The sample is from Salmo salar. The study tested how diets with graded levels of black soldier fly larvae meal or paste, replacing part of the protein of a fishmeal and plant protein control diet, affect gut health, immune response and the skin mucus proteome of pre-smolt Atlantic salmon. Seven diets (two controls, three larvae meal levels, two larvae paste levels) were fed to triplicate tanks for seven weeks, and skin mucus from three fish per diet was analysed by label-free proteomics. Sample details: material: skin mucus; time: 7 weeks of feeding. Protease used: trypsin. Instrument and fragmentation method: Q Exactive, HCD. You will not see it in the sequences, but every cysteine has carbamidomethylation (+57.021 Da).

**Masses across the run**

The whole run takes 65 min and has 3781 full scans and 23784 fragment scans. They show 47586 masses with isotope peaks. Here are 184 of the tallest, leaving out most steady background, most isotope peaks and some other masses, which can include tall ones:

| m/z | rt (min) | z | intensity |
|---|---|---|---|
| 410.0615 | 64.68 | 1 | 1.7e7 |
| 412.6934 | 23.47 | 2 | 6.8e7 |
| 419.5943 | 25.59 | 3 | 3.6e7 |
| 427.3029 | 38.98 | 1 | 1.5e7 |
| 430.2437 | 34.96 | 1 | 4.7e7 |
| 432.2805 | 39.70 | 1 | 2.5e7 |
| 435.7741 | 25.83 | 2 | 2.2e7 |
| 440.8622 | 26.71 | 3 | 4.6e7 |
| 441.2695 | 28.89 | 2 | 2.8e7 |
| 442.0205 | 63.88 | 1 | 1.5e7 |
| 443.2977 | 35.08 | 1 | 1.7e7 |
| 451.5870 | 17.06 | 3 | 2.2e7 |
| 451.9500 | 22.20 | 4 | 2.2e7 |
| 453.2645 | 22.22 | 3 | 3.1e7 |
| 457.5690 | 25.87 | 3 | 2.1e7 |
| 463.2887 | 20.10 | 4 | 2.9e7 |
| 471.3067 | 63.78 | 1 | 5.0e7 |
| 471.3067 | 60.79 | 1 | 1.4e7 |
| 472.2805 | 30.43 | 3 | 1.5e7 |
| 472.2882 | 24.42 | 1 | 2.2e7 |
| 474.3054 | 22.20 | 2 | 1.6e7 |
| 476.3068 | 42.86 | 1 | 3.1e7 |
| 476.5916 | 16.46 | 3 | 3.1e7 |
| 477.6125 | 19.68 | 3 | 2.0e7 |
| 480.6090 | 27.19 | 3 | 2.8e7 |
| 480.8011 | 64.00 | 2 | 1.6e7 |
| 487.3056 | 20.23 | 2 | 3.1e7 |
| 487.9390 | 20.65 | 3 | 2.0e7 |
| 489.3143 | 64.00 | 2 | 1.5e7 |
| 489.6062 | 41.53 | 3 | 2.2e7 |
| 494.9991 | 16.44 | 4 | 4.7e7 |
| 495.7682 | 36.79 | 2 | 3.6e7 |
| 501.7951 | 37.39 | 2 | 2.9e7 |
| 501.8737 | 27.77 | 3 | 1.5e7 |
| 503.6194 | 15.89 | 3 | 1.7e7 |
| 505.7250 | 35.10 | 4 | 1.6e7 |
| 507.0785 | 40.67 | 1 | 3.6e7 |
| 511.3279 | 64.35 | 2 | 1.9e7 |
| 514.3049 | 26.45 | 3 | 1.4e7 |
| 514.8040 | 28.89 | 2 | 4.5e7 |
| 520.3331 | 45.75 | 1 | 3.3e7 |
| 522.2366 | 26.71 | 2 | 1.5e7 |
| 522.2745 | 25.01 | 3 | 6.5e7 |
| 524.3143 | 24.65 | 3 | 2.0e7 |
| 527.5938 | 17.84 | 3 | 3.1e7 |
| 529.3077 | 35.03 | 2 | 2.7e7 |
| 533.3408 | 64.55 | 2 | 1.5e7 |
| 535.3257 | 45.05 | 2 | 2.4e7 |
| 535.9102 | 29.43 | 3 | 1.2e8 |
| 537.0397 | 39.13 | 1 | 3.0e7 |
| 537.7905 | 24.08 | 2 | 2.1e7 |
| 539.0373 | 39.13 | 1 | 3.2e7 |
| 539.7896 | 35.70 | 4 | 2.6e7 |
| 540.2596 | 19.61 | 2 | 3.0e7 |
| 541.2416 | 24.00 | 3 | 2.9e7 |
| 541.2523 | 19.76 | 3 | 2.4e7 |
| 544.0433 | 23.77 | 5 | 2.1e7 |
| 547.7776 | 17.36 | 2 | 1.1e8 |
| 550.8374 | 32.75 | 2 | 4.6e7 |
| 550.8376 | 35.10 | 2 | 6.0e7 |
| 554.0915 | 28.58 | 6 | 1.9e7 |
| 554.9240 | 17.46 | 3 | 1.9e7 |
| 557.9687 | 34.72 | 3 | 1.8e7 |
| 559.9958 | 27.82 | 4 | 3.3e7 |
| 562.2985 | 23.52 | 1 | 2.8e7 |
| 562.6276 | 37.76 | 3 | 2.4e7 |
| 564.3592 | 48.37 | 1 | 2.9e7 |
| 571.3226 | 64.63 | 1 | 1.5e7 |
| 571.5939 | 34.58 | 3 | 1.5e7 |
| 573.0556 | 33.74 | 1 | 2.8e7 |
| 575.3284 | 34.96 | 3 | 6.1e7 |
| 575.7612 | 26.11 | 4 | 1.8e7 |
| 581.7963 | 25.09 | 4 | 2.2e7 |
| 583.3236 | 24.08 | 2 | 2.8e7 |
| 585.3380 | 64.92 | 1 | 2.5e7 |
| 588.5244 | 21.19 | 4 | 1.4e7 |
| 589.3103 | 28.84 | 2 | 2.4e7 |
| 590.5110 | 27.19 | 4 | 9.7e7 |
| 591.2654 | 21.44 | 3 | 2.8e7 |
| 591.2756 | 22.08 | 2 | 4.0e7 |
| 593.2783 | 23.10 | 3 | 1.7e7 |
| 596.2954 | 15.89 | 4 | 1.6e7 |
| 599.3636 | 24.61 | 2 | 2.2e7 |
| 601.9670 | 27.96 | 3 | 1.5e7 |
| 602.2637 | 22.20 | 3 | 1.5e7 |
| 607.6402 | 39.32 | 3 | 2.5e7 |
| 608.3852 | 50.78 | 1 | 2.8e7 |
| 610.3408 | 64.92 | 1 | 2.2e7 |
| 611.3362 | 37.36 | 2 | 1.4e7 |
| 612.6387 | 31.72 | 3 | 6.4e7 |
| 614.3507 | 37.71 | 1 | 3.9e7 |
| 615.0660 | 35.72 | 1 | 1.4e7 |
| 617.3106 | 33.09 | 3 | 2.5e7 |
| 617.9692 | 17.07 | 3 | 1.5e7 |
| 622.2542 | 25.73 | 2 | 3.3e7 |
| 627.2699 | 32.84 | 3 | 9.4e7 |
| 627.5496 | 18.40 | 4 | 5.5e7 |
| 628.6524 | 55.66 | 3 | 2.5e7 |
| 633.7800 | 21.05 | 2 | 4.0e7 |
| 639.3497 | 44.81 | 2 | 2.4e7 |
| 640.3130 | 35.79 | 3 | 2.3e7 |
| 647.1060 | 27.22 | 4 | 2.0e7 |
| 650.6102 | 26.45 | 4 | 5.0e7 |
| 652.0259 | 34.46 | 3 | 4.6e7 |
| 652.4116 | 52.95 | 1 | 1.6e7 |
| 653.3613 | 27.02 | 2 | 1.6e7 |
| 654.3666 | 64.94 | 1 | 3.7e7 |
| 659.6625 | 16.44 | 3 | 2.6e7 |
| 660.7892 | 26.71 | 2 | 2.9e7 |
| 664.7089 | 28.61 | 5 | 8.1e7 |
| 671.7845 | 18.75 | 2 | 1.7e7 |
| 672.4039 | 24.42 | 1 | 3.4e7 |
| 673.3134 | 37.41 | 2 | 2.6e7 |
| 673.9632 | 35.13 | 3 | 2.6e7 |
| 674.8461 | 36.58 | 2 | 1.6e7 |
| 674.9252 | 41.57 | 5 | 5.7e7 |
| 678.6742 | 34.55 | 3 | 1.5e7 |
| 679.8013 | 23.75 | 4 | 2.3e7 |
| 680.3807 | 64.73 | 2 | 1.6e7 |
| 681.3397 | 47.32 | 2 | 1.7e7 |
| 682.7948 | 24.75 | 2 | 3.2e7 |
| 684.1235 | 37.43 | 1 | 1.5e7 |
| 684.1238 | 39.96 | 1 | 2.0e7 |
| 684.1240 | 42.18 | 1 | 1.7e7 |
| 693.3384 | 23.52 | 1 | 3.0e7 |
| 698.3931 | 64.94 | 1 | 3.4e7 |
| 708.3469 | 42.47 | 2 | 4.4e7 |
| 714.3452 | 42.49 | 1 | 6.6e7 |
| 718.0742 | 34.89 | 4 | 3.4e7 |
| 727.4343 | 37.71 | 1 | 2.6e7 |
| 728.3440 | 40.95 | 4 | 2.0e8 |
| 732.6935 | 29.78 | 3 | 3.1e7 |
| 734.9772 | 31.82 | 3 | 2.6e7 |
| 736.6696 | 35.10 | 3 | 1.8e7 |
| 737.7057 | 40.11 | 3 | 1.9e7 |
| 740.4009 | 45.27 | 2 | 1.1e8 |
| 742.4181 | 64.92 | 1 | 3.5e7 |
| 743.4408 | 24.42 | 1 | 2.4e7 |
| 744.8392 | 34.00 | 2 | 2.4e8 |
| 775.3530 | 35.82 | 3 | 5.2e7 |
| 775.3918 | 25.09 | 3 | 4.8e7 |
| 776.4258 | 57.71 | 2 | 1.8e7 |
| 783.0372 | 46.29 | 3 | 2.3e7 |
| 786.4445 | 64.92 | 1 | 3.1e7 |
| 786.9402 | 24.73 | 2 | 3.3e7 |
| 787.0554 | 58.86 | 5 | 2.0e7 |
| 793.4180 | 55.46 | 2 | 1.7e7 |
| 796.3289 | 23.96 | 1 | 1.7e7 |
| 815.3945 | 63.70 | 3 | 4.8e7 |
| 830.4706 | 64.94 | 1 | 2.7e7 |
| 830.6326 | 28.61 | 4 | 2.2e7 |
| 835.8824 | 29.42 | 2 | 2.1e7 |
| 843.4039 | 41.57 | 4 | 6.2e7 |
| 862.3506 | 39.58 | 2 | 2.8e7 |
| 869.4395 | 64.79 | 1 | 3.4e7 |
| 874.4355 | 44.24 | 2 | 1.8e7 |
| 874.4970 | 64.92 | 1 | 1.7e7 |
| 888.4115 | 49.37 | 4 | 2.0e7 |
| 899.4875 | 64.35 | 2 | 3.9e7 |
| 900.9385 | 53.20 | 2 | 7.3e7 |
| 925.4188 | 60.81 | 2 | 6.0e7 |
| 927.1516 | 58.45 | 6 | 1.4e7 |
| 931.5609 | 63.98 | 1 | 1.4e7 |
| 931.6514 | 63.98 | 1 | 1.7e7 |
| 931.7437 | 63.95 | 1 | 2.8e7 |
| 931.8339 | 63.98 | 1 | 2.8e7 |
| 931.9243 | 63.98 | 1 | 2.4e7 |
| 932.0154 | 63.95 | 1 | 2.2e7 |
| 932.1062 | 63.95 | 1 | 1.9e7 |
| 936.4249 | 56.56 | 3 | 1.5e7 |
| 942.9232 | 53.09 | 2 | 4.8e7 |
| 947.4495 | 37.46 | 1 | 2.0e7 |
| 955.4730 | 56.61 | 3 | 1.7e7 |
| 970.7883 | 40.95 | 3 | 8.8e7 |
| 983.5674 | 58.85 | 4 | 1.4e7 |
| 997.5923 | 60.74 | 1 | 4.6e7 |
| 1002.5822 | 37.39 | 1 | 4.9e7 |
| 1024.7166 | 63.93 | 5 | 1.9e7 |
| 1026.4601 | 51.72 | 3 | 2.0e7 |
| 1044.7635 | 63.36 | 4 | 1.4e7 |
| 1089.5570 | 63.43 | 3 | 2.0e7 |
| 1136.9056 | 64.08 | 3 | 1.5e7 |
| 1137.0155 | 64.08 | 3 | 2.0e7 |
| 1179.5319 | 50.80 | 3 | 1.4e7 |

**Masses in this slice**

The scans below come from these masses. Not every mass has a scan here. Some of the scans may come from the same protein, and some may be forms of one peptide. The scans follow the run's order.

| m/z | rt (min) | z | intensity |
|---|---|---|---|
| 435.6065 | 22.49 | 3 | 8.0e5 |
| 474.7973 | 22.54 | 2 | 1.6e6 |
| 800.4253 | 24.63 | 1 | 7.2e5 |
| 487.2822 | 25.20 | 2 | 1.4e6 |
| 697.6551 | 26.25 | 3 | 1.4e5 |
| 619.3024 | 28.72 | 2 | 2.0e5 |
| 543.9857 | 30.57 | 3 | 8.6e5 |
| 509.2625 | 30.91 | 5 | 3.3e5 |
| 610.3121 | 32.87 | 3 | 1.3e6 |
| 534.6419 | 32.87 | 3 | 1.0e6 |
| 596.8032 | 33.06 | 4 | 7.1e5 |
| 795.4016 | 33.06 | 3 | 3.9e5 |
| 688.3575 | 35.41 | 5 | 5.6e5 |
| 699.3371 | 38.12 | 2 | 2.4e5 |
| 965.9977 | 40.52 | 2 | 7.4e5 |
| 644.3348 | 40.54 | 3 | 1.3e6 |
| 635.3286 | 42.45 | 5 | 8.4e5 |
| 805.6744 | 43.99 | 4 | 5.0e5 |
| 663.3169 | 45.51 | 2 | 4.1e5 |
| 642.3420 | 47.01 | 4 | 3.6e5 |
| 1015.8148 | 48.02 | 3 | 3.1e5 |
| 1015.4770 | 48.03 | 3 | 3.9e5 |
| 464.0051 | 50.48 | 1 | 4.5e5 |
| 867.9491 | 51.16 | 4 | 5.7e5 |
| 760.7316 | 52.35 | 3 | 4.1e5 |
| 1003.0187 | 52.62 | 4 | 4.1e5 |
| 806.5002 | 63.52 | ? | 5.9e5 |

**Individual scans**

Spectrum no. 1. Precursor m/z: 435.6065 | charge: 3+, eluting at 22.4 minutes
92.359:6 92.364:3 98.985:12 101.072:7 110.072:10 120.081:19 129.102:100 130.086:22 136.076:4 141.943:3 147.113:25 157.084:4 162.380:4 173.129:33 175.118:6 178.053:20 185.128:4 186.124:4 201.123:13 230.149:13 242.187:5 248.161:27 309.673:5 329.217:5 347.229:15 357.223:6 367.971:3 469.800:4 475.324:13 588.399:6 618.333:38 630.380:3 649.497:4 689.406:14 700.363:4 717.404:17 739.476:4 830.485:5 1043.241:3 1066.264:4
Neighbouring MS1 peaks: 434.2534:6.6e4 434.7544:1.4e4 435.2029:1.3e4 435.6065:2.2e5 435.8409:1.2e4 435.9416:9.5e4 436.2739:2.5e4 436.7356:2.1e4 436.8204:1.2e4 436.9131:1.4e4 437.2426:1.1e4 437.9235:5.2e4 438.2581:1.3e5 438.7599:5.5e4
Likeliest peptide: TVRFNVLKVTK
How sure: 99%
Could also be: none found
Explained peaks:
imm F	120.081
y1-H2O	129.102
y1-NH3	130.086
y1	147.113
a2	173.129
b2	201.123
y2-H2O	230.149
LK internal	242.187
y2	248.161
b5(2+)	309.673
y3-H2O	329.217
y3	347.229
b3	357.223
y4	475.324
b5	618.333
a6	689.406
b6	717.404
b7	830.485

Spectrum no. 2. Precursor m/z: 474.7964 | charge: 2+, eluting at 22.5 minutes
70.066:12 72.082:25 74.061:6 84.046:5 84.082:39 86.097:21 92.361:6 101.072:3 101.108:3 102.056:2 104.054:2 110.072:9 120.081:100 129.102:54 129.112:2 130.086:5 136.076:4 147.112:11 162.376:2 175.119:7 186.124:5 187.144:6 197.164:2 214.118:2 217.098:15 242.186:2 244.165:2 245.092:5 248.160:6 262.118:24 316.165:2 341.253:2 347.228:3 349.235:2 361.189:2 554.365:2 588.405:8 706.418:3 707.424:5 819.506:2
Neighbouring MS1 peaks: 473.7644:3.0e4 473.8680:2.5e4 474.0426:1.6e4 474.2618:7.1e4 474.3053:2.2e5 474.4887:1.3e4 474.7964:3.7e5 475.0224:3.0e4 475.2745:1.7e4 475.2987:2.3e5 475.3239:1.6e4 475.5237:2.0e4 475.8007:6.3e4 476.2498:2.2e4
Compared with scan 1, this peptide measures about 356.22 Da lighter. The peaks in common include that scan's y1, y2 and y3. Shifted by that mass: that scan's b5 to 262.118 (b2 here), b6 to 361.189 (b3 here).
Likeliest peptide: FNVLKVTK
How sure: 98%
Could also be: none found
Explained peaks:
imm V	72.082
imm K-NH3	84.082
imm L/I	86.097
imm K	101.108
imm F	120.081
y1-H2O	129.102
y1-NH3	130.086
y1	147.112
NV-CO internal	186.124
NV internal	214.118
LK internal	242.186
b2-NH3	245.092
y2	248.160
b2	262.118
VLK internal	341.253
y3	347.228
b3	361.189
y5	588.405

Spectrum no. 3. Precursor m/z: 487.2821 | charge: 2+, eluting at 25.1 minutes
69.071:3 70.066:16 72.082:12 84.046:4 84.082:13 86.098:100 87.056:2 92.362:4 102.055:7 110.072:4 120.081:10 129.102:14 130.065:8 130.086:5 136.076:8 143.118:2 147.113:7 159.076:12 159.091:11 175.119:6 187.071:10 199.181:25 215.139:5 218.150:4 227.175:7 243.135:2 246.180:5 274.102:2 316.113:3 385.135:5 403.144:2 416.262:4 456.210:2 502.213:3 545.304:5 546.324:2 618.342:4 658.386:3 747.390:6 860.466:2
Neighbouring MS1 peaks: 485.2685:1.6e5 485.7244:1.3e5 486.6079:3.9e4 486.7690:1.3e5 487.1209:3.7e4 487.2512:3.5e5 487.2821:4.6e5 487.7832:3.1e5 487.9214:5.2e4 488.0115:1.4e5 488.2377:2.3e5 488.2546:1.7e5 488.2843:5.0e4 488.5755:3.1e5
Likeliest peptide: ILEGTDVVK
How sure: 99%
Could also be: none found
Explained peaks:
imm V	72.082
imm E-H2O	84.046
imm K-NH3	84.082
imm L/I	86.098
imm E	102.055
y1-H2O	129.102
y1-NH3	130.086
y1	147.113
GT internal	159.076
EG internal	187.071
a2	199.181
LE-CO internal	215.139
b2	227.175
LE internal	243.135
y2	246.180
GTD internal	274.102
EGTD internal	403.144
y6	618.342
y7	747.390
y8	860.466

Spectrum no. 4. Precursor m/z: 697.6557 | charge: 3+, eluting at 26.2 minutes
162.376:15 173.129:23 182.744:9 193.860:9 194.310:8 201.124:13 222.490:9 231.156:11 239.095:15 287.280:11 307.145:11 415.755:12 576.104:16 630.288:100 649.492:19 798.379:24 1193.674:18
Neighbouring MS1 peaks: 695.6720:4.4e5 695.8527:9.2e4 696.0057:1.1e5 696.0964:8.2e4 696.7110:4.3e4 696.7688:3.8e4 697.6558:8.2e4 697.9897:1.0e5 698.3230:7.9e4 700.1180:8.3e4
Likeliest peptide: SIVCEKDGEFQPAPPECK
How sure: 60%
Could also be: other - 40%
Explained peaks:
a2	173.129
b2	201.124
y2	307.145
y5	630.288
y7	798.379

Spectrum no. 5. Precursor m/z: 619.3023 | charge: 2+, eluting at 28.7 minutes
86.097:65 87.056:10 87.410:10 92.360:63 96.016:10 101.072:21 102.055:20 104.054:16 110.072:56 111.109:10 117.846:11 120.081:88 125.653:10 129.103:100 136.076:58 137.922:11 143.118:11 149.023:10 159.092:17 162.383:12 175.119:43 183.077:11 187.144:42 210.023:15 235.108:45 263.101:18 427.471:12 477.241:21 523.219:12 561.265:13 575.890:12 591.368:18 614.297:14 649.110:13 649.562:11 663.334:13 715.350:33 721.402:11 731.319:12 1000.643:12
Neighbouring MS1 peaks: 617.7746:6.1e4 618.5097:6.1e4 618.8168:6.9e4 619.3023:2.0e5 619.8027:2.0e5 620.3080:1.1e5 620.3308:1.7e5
Likeliest peptide: DFFLTHGSSAR
How sure: 75%
Could also be: other - 25%
Explained peaks:
imm L/I	86.097
imm H	110.072
imm F	120.081
y1	175.119
a2	235.108
b2	263.101
y5	477.241
y6	614.297
y7	715.350

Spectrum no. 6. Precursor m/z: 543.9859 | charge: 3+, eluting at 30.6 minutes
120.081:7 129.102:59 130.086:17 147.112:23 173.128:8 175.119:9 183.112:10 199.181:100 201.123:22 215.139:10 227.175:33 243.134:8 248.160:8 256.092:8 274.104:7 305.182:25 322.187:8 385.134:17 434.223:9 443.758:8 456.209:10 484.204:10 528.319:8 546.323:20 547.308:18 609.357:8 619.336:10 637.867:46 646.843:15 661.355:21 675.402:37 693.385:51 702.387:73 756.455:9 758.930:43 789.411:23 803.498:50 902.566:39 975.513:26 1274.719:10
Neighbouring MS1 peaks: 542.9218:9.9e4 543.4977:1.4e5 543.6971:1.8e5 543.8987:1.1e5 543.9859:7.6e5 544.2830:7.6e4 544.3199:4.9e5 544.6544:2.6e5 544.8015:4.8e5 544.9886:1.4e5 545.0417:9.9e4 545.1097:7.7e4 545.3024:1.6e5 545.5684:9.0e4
Compared with scan 3, the neutral mass is about 656.39 Da heavier. The peaks in common include that scan's b2 and y1. Moved by the same mass: scan 3's y2 to 902.566 (y8 here), y6 to 1274.719 (y12 here).
Likeliest peptide: ILEGTDVVKKIEGTK
How sure: 99%
Could also be: none found
Explained peaks:
y1-H2O	129.102
y1-NH3	130.086
y1	147.112
a2	199.181
LE-CO internal	215.139
b2	227.175
LE internal	243.134
y2	248.160
GTD-H2O internal	256.092
GTD internal	274.104
y3	305.182
y4	434.223
y5	547.308
y11(2+)	609.357
y12(2+)	637.867
y6	675.402
y13-H2O(2+)	693.385
y13(2+)	702.387
y14(2+)	758.930
y7	803.498
y8	902.566
y12	1274.719

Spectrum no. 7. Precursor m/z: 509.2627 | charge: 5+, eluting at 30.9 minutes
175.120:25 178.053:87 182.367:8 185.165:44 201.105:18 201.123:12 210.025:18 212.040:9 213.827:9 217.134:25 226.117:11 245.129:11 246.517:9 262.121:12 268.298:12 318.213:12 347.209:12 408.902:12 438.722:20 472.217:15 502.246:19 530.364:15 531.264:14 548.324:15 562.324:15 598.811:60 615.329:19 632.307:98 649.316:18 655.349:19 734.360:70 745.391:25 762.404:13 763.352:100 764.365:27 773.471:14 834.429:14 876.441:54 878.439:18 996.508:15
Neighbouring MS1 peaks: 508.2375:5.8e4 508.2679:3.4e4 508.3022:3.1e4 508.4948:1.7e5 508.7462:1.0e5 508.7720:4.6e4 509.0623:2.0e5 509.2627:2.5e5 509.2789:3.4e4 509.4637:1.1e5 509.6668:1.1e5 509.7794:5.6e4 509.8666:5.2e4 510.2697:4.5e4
Likeliest peptide: VIMRVDFNVPMKDHNITNNQR as its M+1 isotope
How sure: 90%
Could also be: none found
Explained peaks:
y1	175.120
a2	185.165
MRVD internal	502.246
y4	531.264
y5	632.307
y12(2+)	734.360
y6	745.391
y8	996.508

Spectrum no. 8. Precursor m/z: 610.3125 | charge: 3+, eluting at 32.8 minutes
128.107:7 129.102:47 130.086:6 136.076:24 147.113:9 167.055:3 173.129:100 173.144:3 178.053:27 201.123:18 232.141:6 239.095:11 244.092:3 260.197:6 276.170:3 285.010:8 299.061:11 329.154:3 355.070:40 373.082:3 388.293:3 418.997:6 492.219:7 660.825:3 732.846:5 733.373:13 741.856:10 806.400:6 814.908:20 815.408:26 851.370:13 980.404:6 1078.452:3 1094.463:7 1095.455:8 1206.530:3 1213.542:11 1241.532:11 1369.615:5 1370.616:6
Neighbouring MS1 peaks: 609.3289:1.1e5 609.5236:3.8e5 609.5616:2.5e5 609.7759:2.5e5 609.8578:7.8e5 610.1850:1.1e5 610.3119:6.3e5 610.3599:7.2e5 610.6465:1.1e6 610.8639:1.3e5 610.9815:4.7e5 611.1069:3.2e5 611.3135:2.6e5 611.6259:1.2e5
Likeliest peptide: SIYGDRFPDENFKLK
How sure: 90%
Could also be: none found
Explained peaks:
y1-H2O	129.102
y1-NH3	130.086
imm Y	136.076
y1	147.113
a2	173.129
b2	201.123
EN internal	244.092
y2	260.197
FK internal	276.170
y3	388.293
YGDR internal	492.219
y12(2+)	733.373
y13-NH3(2+)	806.400
y13(2+)	814.908
y13(2+)+i	815.408

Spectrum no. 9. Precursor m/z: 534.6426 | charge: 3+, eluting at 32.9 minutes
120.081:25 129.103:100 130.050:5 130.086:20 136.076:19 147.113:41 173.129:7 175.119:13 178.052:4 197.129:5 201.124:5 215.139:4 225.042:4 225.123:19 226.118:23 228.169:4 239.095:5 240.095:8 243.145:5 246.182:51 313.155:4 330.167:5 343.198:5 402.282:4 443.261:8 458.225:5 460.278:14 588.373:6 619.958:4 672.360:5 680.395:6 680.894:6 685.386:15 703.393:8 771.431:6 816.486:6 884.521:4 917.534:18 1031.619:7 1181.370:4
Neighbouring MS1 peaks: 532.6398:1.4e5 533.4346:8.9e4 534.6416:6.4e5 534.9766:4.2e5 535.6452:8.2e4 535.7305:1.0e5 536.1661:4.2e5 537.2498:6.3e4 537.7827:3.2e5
Likeliest peptide: [Acetyl]-SLSNKLTLDKVDVK
How sure: 99%
Could also be: none found
Explained peaks:
y1-H2O	129.103
b1	130.050
y1-NH3	130.086
y1	147.113
LS-CO internal	173.129
LS internal	201.124
a2	215.139
b2-H2O	225.123
y2-H2O	228.169
NK internal	243.145
y2	246.182
b3	330.167
b6(2+)	343.198
LSNK internal	443.261
DKVD internal	458.225
y4	460.278
y5	588.373
y12(2+)	680.395
y12(2+)+i	680.894
b6	685.386
y6	703.393
y7	816.486
y8	917.534

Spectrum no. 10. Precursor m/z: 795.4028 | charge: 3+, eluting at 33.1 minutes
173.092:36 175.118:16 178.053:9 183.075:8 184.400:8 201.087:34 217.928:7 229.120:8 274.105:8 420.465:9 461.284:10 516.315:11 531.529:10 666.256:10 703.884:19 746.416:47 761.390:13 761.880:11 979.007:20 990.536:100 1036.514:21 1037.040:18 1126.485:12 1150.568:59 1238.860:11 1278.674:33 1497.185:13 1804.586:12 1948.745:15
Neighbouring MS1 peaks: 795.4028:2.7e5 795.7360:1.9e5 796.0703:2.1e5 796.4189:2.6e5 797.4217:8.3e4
Likeliest peptide: EAIDGTYIDKKCPFTGNVSIR
How sure: 90%
Could also be: none found
Explained peaks:
a2	173.092
y1	175.118
b2-H2O	183.075
b2	201.087
ID internal	229.120
DGT internal	274.105
y12(2+)	703.884
y7	746.416
y13(2+)	761.390
y9	990.536
y10	1150.568
y11	1278.674

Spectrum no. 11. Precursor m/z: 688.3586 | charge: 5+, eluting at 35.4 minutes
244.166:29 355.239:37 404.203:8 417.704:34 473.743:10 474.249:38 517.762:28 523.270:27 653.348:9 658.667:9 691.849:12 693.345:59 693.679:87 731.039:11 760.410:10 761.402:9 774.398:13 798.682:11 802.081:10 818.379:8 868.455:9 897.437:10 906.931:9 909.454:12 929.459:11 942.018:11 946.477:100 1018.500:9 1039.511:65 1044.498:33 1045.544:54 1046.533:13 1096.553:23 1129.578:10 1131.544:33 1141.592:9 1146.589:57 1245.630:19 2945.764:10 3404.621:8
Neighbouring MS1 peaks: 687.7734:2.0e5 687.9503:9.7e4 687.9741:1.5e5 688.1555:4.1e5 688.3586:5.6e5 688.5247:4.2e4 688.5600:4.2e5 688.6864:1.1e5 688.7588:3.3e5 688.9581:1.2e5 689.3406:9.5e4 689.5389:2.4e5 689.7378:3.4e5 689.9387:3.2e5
Likeliest peptide: HKNMSVHLSPAFRDVSVGDIVTVGECRPLSK as its M+2 isotope
How sure: 90%
Could also be: none found
Explained peaks:
b7(2+)	417.704
y8(2+)	473.743
b8(2+)	474.249
b9(2+)	517.762
y9(2+)	523.270
b19(3+)	693.345
b19(3+)+i	693.679
b20(3+)	731.039
y6	760.410
y8	946.477
b19(2+)	1039.511
y9	1045.544
y10	1146.589

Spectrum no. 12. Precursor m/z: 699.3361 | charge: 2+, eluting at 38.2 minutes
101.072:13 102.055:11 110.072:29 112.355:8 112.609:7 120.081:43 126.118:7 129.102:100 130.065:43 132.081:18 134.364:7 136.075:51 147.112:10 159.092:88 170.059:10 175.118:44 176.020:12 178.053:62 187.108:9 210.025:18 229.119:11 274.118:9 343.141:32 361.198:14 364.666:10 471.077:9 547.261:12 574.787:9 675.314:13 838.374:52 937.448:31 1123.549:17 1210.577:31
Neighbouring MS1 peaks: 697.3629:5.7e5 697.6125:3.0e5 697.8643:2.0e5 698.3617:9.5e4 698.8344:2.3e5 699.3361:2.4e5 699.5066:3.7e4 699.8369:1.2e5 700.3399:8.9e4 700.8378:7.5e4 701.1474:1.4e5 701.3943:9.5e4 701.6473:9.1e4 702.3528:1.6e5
Likeliest peptide: WSSVVYQGEWR as its M+1 isotope
How sure: 99%
Could also be: none found
Explained peaks:
imm Q	101.072
imm E	102.055
imm Y	136.075
imm W	159.092
y1	175.118
SV internal	187.108
b2	274.118
b3-H2O	343.141
y2	361.198
y4	547.261
y5	675.314
y6	838.374
y7	937.448
y9	1123.549
y10	1210.577

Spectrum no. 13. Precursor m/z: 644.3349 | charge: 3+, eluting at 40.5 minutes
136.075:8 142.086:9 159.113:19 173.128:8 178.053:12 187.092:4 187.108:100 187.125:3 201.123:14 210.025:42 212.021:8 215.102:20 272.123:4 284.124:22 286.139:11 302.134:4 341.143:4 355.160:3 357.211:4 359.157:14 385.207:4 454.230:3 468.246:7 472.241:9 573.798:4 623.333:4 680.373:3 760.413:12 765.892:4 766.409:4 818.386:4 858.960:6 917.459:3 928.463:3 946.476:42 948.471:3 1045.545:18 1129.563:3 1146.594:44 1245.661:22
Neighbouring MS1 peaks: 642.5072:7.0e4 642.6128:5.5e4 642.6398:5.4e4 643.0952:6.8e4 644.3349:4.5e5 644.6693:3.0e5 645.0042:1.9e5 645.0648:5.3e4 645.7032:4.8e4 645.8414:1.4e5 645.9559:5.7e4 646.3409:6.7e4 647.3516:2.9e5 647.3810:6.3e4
Likeliest peptide: DVSVGDIVTVGECRPLSK
How sure: 90%
Could also be: none found
Explained peaks:
VT-CO internal	173.128
a2	187.108
VT internal	201.123
b2	215.102
VGD internal	272.123
b3-H2O	284.124
GDI internal	286.139
b3	302.134
VTVG internal	357.211
SVGD internal	359.157
VGDI internal	385.207
y10(2+)	573.798
y11(2+)	623.333
y6	760.413
y8-H2O	928.463
y8	946.476
y9	1045.545
y10-NH3	1129.563
y10	1146.594
y11	1245.661

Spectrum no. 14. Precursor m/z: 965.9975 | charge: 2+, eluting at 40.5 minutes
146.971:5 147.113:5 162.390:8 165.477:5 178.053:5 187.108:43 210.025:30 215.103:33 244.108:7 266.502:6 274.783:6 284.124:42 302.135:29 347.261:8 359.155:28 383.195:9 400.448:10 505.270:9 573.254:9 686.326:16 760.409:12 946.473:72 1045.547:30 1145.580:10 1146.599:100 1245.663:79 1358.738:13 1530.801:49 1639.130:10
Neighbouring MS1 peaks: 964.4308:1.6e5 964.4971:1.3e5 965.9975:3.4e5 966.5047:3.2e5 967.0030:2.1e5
The same neutral mass as scan 13, at another charge and at about the same time. The peaks in common include that scan's b2, b3, y6, y8, y9, y10 and y11.
Likeliest peptide: DVSVGDIVTVGECRPLSK
How sure: 99%
Could also be: none found
Explained peaks:
y1	147.113
a2	187.108
b2	215.103
b3-H2O	284.124
b3	302.135
SVGD internal	359.155
b4-H2O	383.195
b6	573.254
b7	686.326
y6	760.409
y8	946.473
y9	1045.547
y10	1146.599
y11	1245.663
y12	1358.738
y14	1530.801

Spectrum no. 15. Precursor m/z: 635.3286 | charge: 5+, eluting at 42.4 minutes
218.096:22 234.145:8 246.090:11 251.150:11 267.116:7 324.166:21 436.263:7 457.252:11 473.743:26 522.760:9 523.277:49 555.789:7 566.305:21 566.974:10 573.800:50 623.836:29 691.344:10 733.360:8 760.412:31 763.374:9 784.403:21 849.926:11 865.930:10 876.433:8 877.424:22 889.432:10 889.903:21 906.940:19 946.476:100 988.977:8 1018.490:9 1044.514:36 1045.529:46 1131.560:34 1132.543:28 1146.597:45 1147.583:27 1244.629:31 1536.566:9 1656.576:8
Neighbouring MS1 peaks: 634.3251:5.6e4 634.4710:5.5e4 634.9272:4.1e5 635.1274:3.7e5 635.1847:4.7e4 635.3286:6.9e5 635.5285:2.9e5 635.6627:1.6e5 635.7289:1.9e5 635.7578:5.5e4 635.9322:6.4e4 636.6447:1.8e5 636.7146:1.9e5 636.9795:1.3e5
Likeliest peptide: NMSVHLSPAFRDVSVGDIVTVGECRPLSK as its M+2 isotope
How sure: 90%
Could also be: none found
Explained peaks:
a2	218.096
y2	234.145
b2	246.090
HL internal	251.150
SVH internal	324.166
y8(2+)	473.743
y9(2+)	523.277
y10(2+)	573.800
y6	760.412
b17(2+)	906.940
y8	946.476
y10	1146.597

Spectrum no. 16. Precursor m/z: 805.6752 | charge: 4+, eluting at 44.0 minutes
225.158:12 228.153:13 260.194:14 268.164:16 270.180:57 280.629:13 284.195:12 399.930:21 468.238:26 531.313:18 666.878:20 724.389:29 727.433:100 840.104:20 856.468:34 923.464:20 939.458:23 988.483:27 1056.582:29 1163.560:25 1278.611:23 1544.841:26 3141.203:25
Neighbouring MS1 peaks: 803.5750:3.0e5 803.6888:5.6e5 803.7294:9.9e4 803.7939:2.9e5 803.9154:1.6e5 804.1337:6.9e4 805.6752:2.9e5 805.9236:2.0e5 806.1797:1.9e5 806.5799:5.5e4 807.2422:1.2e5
Likeliest peptide: AVVLMSHLGRPDGNPMPDKFSLEPVAAELK as its M+1 isotope
How sure: 60%
Could also be: other - 40%
Explained peaks:
y2	260.194
PVA internal	268.164
b3	270.180
y5	531.313
b14(2+)	724.389
y7	727.433
y8	856.468
y10	1056.582

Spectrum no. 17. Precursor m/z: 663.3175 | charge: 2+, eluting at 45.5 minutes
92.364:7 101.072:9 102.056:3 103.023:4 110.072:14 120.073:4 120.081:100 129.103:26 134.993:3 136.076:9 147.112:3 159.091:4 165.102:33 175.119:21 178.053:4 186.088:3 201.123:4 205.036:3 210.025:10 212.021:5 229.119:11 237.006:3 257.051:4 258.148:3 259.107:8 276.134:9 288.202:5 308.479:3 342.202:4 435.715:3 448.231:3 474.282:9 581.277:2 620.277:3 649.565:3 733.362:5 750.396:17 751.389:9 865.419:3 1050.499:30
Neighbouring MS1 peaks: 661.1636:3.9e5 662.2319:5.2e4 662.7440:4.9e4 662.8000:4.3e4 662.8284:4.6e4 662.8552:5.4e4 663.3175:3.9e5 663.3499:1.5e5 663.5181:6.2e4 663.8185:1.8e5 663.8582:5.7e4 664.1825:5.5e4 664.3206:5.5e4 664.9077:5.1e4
Likeliest peptide: FQGQDFEWLR
How sure: 99%
Could also be: none found
Explained peaks:
imm Q	101.072
imm E	102.056
imm F	120.081
imm W	159.091
y1	175.119
QG internal	186.088
b2-NH3	259.107
b2	276.134
y2	288.202
y3	474.282
y5-NH3	733.362
y5	750.396
y6	865.419
y8	1050.499

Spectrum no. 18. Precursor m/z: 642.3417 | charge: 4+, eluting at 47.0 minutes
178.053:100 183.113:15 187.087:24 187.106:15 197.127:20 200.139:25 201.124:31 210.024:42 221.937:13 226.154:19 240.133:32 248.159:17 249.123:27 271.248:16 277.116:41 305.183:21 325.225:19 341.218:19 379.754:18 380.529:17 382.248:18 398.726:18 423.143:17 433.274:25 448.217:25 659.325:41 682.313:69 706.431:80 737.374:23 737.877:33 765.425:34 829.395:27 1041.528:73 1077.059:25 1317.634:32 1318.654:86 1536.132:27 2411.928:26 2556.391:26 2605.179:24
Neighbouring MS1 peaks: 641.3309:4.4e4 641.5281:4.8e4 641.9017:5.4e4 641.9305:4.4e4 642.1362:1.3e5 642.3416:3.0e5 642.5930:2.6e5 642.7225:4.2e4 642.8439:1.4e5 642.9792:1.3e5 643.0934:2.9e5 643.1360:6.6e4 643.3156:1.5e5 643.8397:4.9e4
Likeliest peptide: AKQIVWNGPVGVFEFENFAKGTK
How sure: 90%
Could also be: none found
Explained peaks:
b2-NH3	183.113
b2	200.139
y2	248.159
y3	305.183
QIV internal	341.218
y4	433.274
y11(2+)	659.325
y13(2+)	737.374
y13(2+)+i	737.877
y7	765.425
y9	1041.528
y11	1317.634

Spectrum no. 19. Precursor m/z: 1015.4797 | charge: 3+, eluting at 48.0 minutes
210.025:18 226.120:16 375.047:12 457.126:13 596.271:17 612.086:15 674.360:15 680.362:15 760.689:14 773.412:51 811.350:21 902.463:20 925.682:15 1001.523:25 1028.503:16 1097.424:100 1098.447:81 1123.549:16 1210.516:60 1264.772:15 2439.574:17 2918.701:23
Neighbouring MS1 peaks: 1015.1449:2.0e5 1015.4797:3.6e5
Likeliest peptide: SLMDKVVEVTNSGCVTIIGGGDTATCCAK as its M+1 isotope
How sure: 90%
Could also be: none found
Explained peaks:
b6	674.360
b7	773.412
y7	811.350
b8	902.463
b9	1001.523
y11	1097.424
y12	1210.516

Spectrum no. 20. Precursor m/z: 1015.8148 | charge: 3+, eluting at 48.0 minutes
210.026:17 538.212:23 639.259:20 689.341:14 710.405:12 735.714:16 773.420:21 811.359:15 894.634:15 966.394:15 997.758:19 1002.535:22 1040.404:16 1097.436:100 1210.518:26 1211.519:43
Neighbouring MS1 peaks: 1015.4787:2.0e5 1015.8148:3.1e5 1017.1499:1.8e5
Likeliest peptide: SLMDKVVEVTNSGCVTIIGGGDTATCCAK as its M+2 isotope
How sure: 90%
Could also be: none found
Explained peaks:
y4	538.212
y5	639.259
b7	773.420
y10	1040.404
y11	1097.436
y12	1210.518
y12+i	1211.519

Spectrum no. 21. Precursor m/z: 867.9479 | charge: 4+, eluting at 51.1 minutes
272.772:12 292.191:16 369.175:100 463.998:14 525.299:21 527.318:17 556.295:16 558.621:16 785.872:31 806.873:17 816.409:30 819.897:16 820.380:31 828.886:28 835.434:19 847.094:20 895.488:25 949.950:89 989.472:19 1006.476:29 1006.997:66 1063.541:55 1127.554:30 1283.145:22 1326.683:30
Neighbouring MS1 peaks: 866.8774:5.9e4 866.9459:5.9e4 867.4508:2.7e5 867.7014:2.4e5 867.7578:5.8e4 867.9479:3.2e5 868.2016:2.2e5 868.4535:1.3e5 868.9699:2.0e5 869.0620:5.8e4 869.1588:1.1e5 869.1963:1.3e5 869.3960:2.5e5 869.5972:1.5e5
Likeliest peptide: WGTEDKVSHVSTGGGASLELLEGKVLPGVDALSSA as its M+2 isotope
How sure: 60%
Could also be: other - 40%
Explained peaks:
PGVD internal	369.175
y9	816.409
b17(2+)	828.886
b19(2+)	949.950
b22(2+)	1127.554

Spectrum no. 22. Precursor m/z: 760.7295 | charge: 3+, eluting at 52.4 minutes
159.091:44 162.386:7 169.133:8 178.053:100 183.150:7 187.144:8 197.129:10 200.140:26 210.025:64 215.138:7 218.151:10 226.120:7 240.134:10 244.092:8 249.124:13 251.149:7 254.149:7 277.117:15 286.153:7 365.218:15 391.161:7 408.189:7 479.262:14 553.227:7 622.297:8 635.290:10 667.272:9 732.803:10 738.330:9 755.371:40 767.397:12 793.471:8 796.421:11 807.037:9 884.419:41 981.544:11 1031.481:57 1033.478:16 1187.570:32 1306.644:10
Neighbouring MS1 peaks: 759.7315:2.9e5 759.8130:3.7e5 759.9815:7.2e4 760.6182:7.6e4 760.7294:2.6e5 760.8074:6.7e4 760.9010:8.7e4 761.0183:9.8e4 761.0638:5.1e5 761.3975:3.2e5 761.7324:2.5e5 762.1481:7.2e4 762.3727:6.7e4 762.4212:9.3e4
Against scan 18, this peptide measures about 286.17 Da lighter. The peaks in common include scan 18's b2. Shifted by that mass: scan 18's y7 to 479.262 (y4 here), y9 to 755.371 (y6 here), y11 to 1031.481 (y8 here).
Likeliest peptide: AKQIVWNGPVGVFEFENFAK
How sure: 90%
Could also be: none found
Explained peaks:
imm W	159.091
PV-CO internal	169.133
PV internal	197.129
b2	200.140
y2	218.151
y4(2+)	240.134
EN internal	244.092
FE-CO internal	249.124
GPV internal	254.149
FE internal	277.117
VW internal	286.153
y3	365.218
FEN internal	391.161
y4	479.262
FEFE internal	553.227
y6	755.371
y7	884.419
y8	1031.481
y10	1187.570

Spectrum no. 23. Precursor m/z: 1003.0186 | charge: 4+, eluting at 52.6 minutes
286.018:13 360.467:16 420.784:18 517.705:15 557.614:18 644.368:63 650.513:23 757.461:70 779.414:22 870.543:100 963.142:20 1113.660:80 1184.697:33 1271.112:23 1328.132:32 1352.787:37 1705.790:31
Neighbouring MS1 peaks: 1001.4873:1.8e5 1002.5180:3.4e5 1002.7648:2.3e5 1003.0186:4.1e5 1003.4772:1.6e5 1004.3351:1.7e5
Likeliest peptide: SLLGKDVHFLKDCVGPDVEQACADPAAGSVILLENLR as its M+2 isotope
How sure: 60%
Could also be: other - 40%
Explained peaks:
y5	644.368
y6	757.461
y7	870.543
y10	1113.660
y11	1184.697
b24(2+)	1328.132
y13	1352.787

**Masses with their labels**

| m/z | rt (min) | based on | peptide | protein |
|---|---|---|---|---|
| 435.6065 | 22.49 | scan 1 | TVRFNVLKVTK | rps11 |
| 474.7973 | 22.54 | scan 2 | FNVLKVTK | rps11 |
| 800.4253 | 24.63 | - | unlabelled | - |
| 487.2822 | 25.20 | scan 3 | ILEGTDVVK | PPIB |
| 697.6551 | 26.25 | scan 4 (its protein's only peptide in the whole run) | SIVCEKDGEFQPAPPECK (uncertain) | mcp, if the peptide is right (rests on one peptide) |
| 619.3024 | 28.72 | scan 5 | DFFLTHGSSAR (uncertain) | CAN1, if the peptide is right |
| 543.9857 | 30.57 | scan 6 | ILEGTDVVKKIEGTK | PPIB |
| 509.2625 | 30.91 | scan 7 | VIMRVDFNVPMKDHNITNNQR as its M+1 isotope | a variant or close relative of PGK |
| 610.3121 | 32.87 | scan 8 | SIYGDRFPDENFKLK | PPIB |
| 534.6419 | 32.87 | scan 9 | [Acetyl]-SLSNKLTLDKVDVK | PGK |
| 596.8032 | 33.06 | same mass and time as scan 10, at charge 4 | EAIDGTYIDKKCPFTGNVSIR | a variant or close relative of rps11 |
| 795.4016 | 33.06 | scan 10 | EAIDGTYIDKKCPFTGNVSIR | a variant or close relative of rps11 |
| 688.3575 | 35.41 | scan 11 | HKNMSVHLSPAFRDVSVGDIVTVGECRPLSK as its M+2 isotope | rps11 |
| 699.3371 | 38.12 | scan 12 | WSSVVYQGEWR as its M+1 isotope | CAN1 |
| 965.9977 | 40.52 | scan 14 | DVSVGDIVTVGECRPLSK | rps11 |
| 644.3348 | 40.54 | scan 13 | DVSVGDIVTVGECRPLSK | rps11 |
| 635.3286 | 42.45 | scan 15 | NMSVHLSPAFRDVSVGDIVTVGECRPLSK as its M+2 isotope | rps11 |
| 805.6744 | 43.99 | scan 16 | AVVLMSHLGRPDGNPMPDKFSLEPVAAELK as its M+1 isotope (uncertain) | PGK, if the peptide is right |
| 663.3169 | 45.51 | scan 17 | FQGQDFEWLR | CAN1 |
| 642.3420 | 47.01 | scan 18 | AKQIVWNGPVGVFEFENFAKGTK | PGK |
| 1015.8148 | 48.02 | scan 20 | SLMDKVVEVTNSGCVTIIGGGDTATCCAK as its M+2 isotope | PGK |
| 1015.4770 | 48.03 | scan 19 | SLMDKVVEVTNSGCVTIIGGGDTATCCAK as its M+1 isotope | PGK |
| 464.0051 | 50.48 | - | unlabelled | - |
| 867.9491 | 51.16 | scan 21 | WGTEDKVSHVSTGGGASLELLEGKVLPGVDALSSA as its M+2 isotope (uncertain) | PGK, if the peptide is right |
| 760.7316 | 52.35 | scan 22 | AKQIVWNGPVGVFEFENFAK | PGK |
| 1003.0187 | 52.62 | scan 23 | SLLGKDVHFLKDCVGPDVEQACADPAAGSVILLENLR as its M+2 isotope (uncertain) | PGK, if the peptide is right |
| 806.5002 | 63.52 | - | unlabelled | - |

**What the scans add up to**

- Scans 1, 2, 10, 11, 13, 14 and 15: 6 peptides of Small ribosomal subunit protein uS17 (rps11, B5DG01) or of its close relatives.
- Scans 3, 6 and 8: 3 peptides of Peptidyl-prolyl cis-trans isomerase (PPIB, B5X8F5). These scans cover residues 117-131 and 172-186 of its 216 residues.
- Scans 7, 9, 18, 19, 20 and 22: 5 peptides of Phosphoglycerate kinase (PGK, B5X0U6) or of its close relatives. Scans 16, 21 and 23 may belong here too.
- Scans 12 and 17: 2 peptides of Calpain-1 catalytic subunit (CAN1, C0HAF6). These scans cover residues 32-41 and 361-371 of its 704 residues. Scan 5 may belong here too.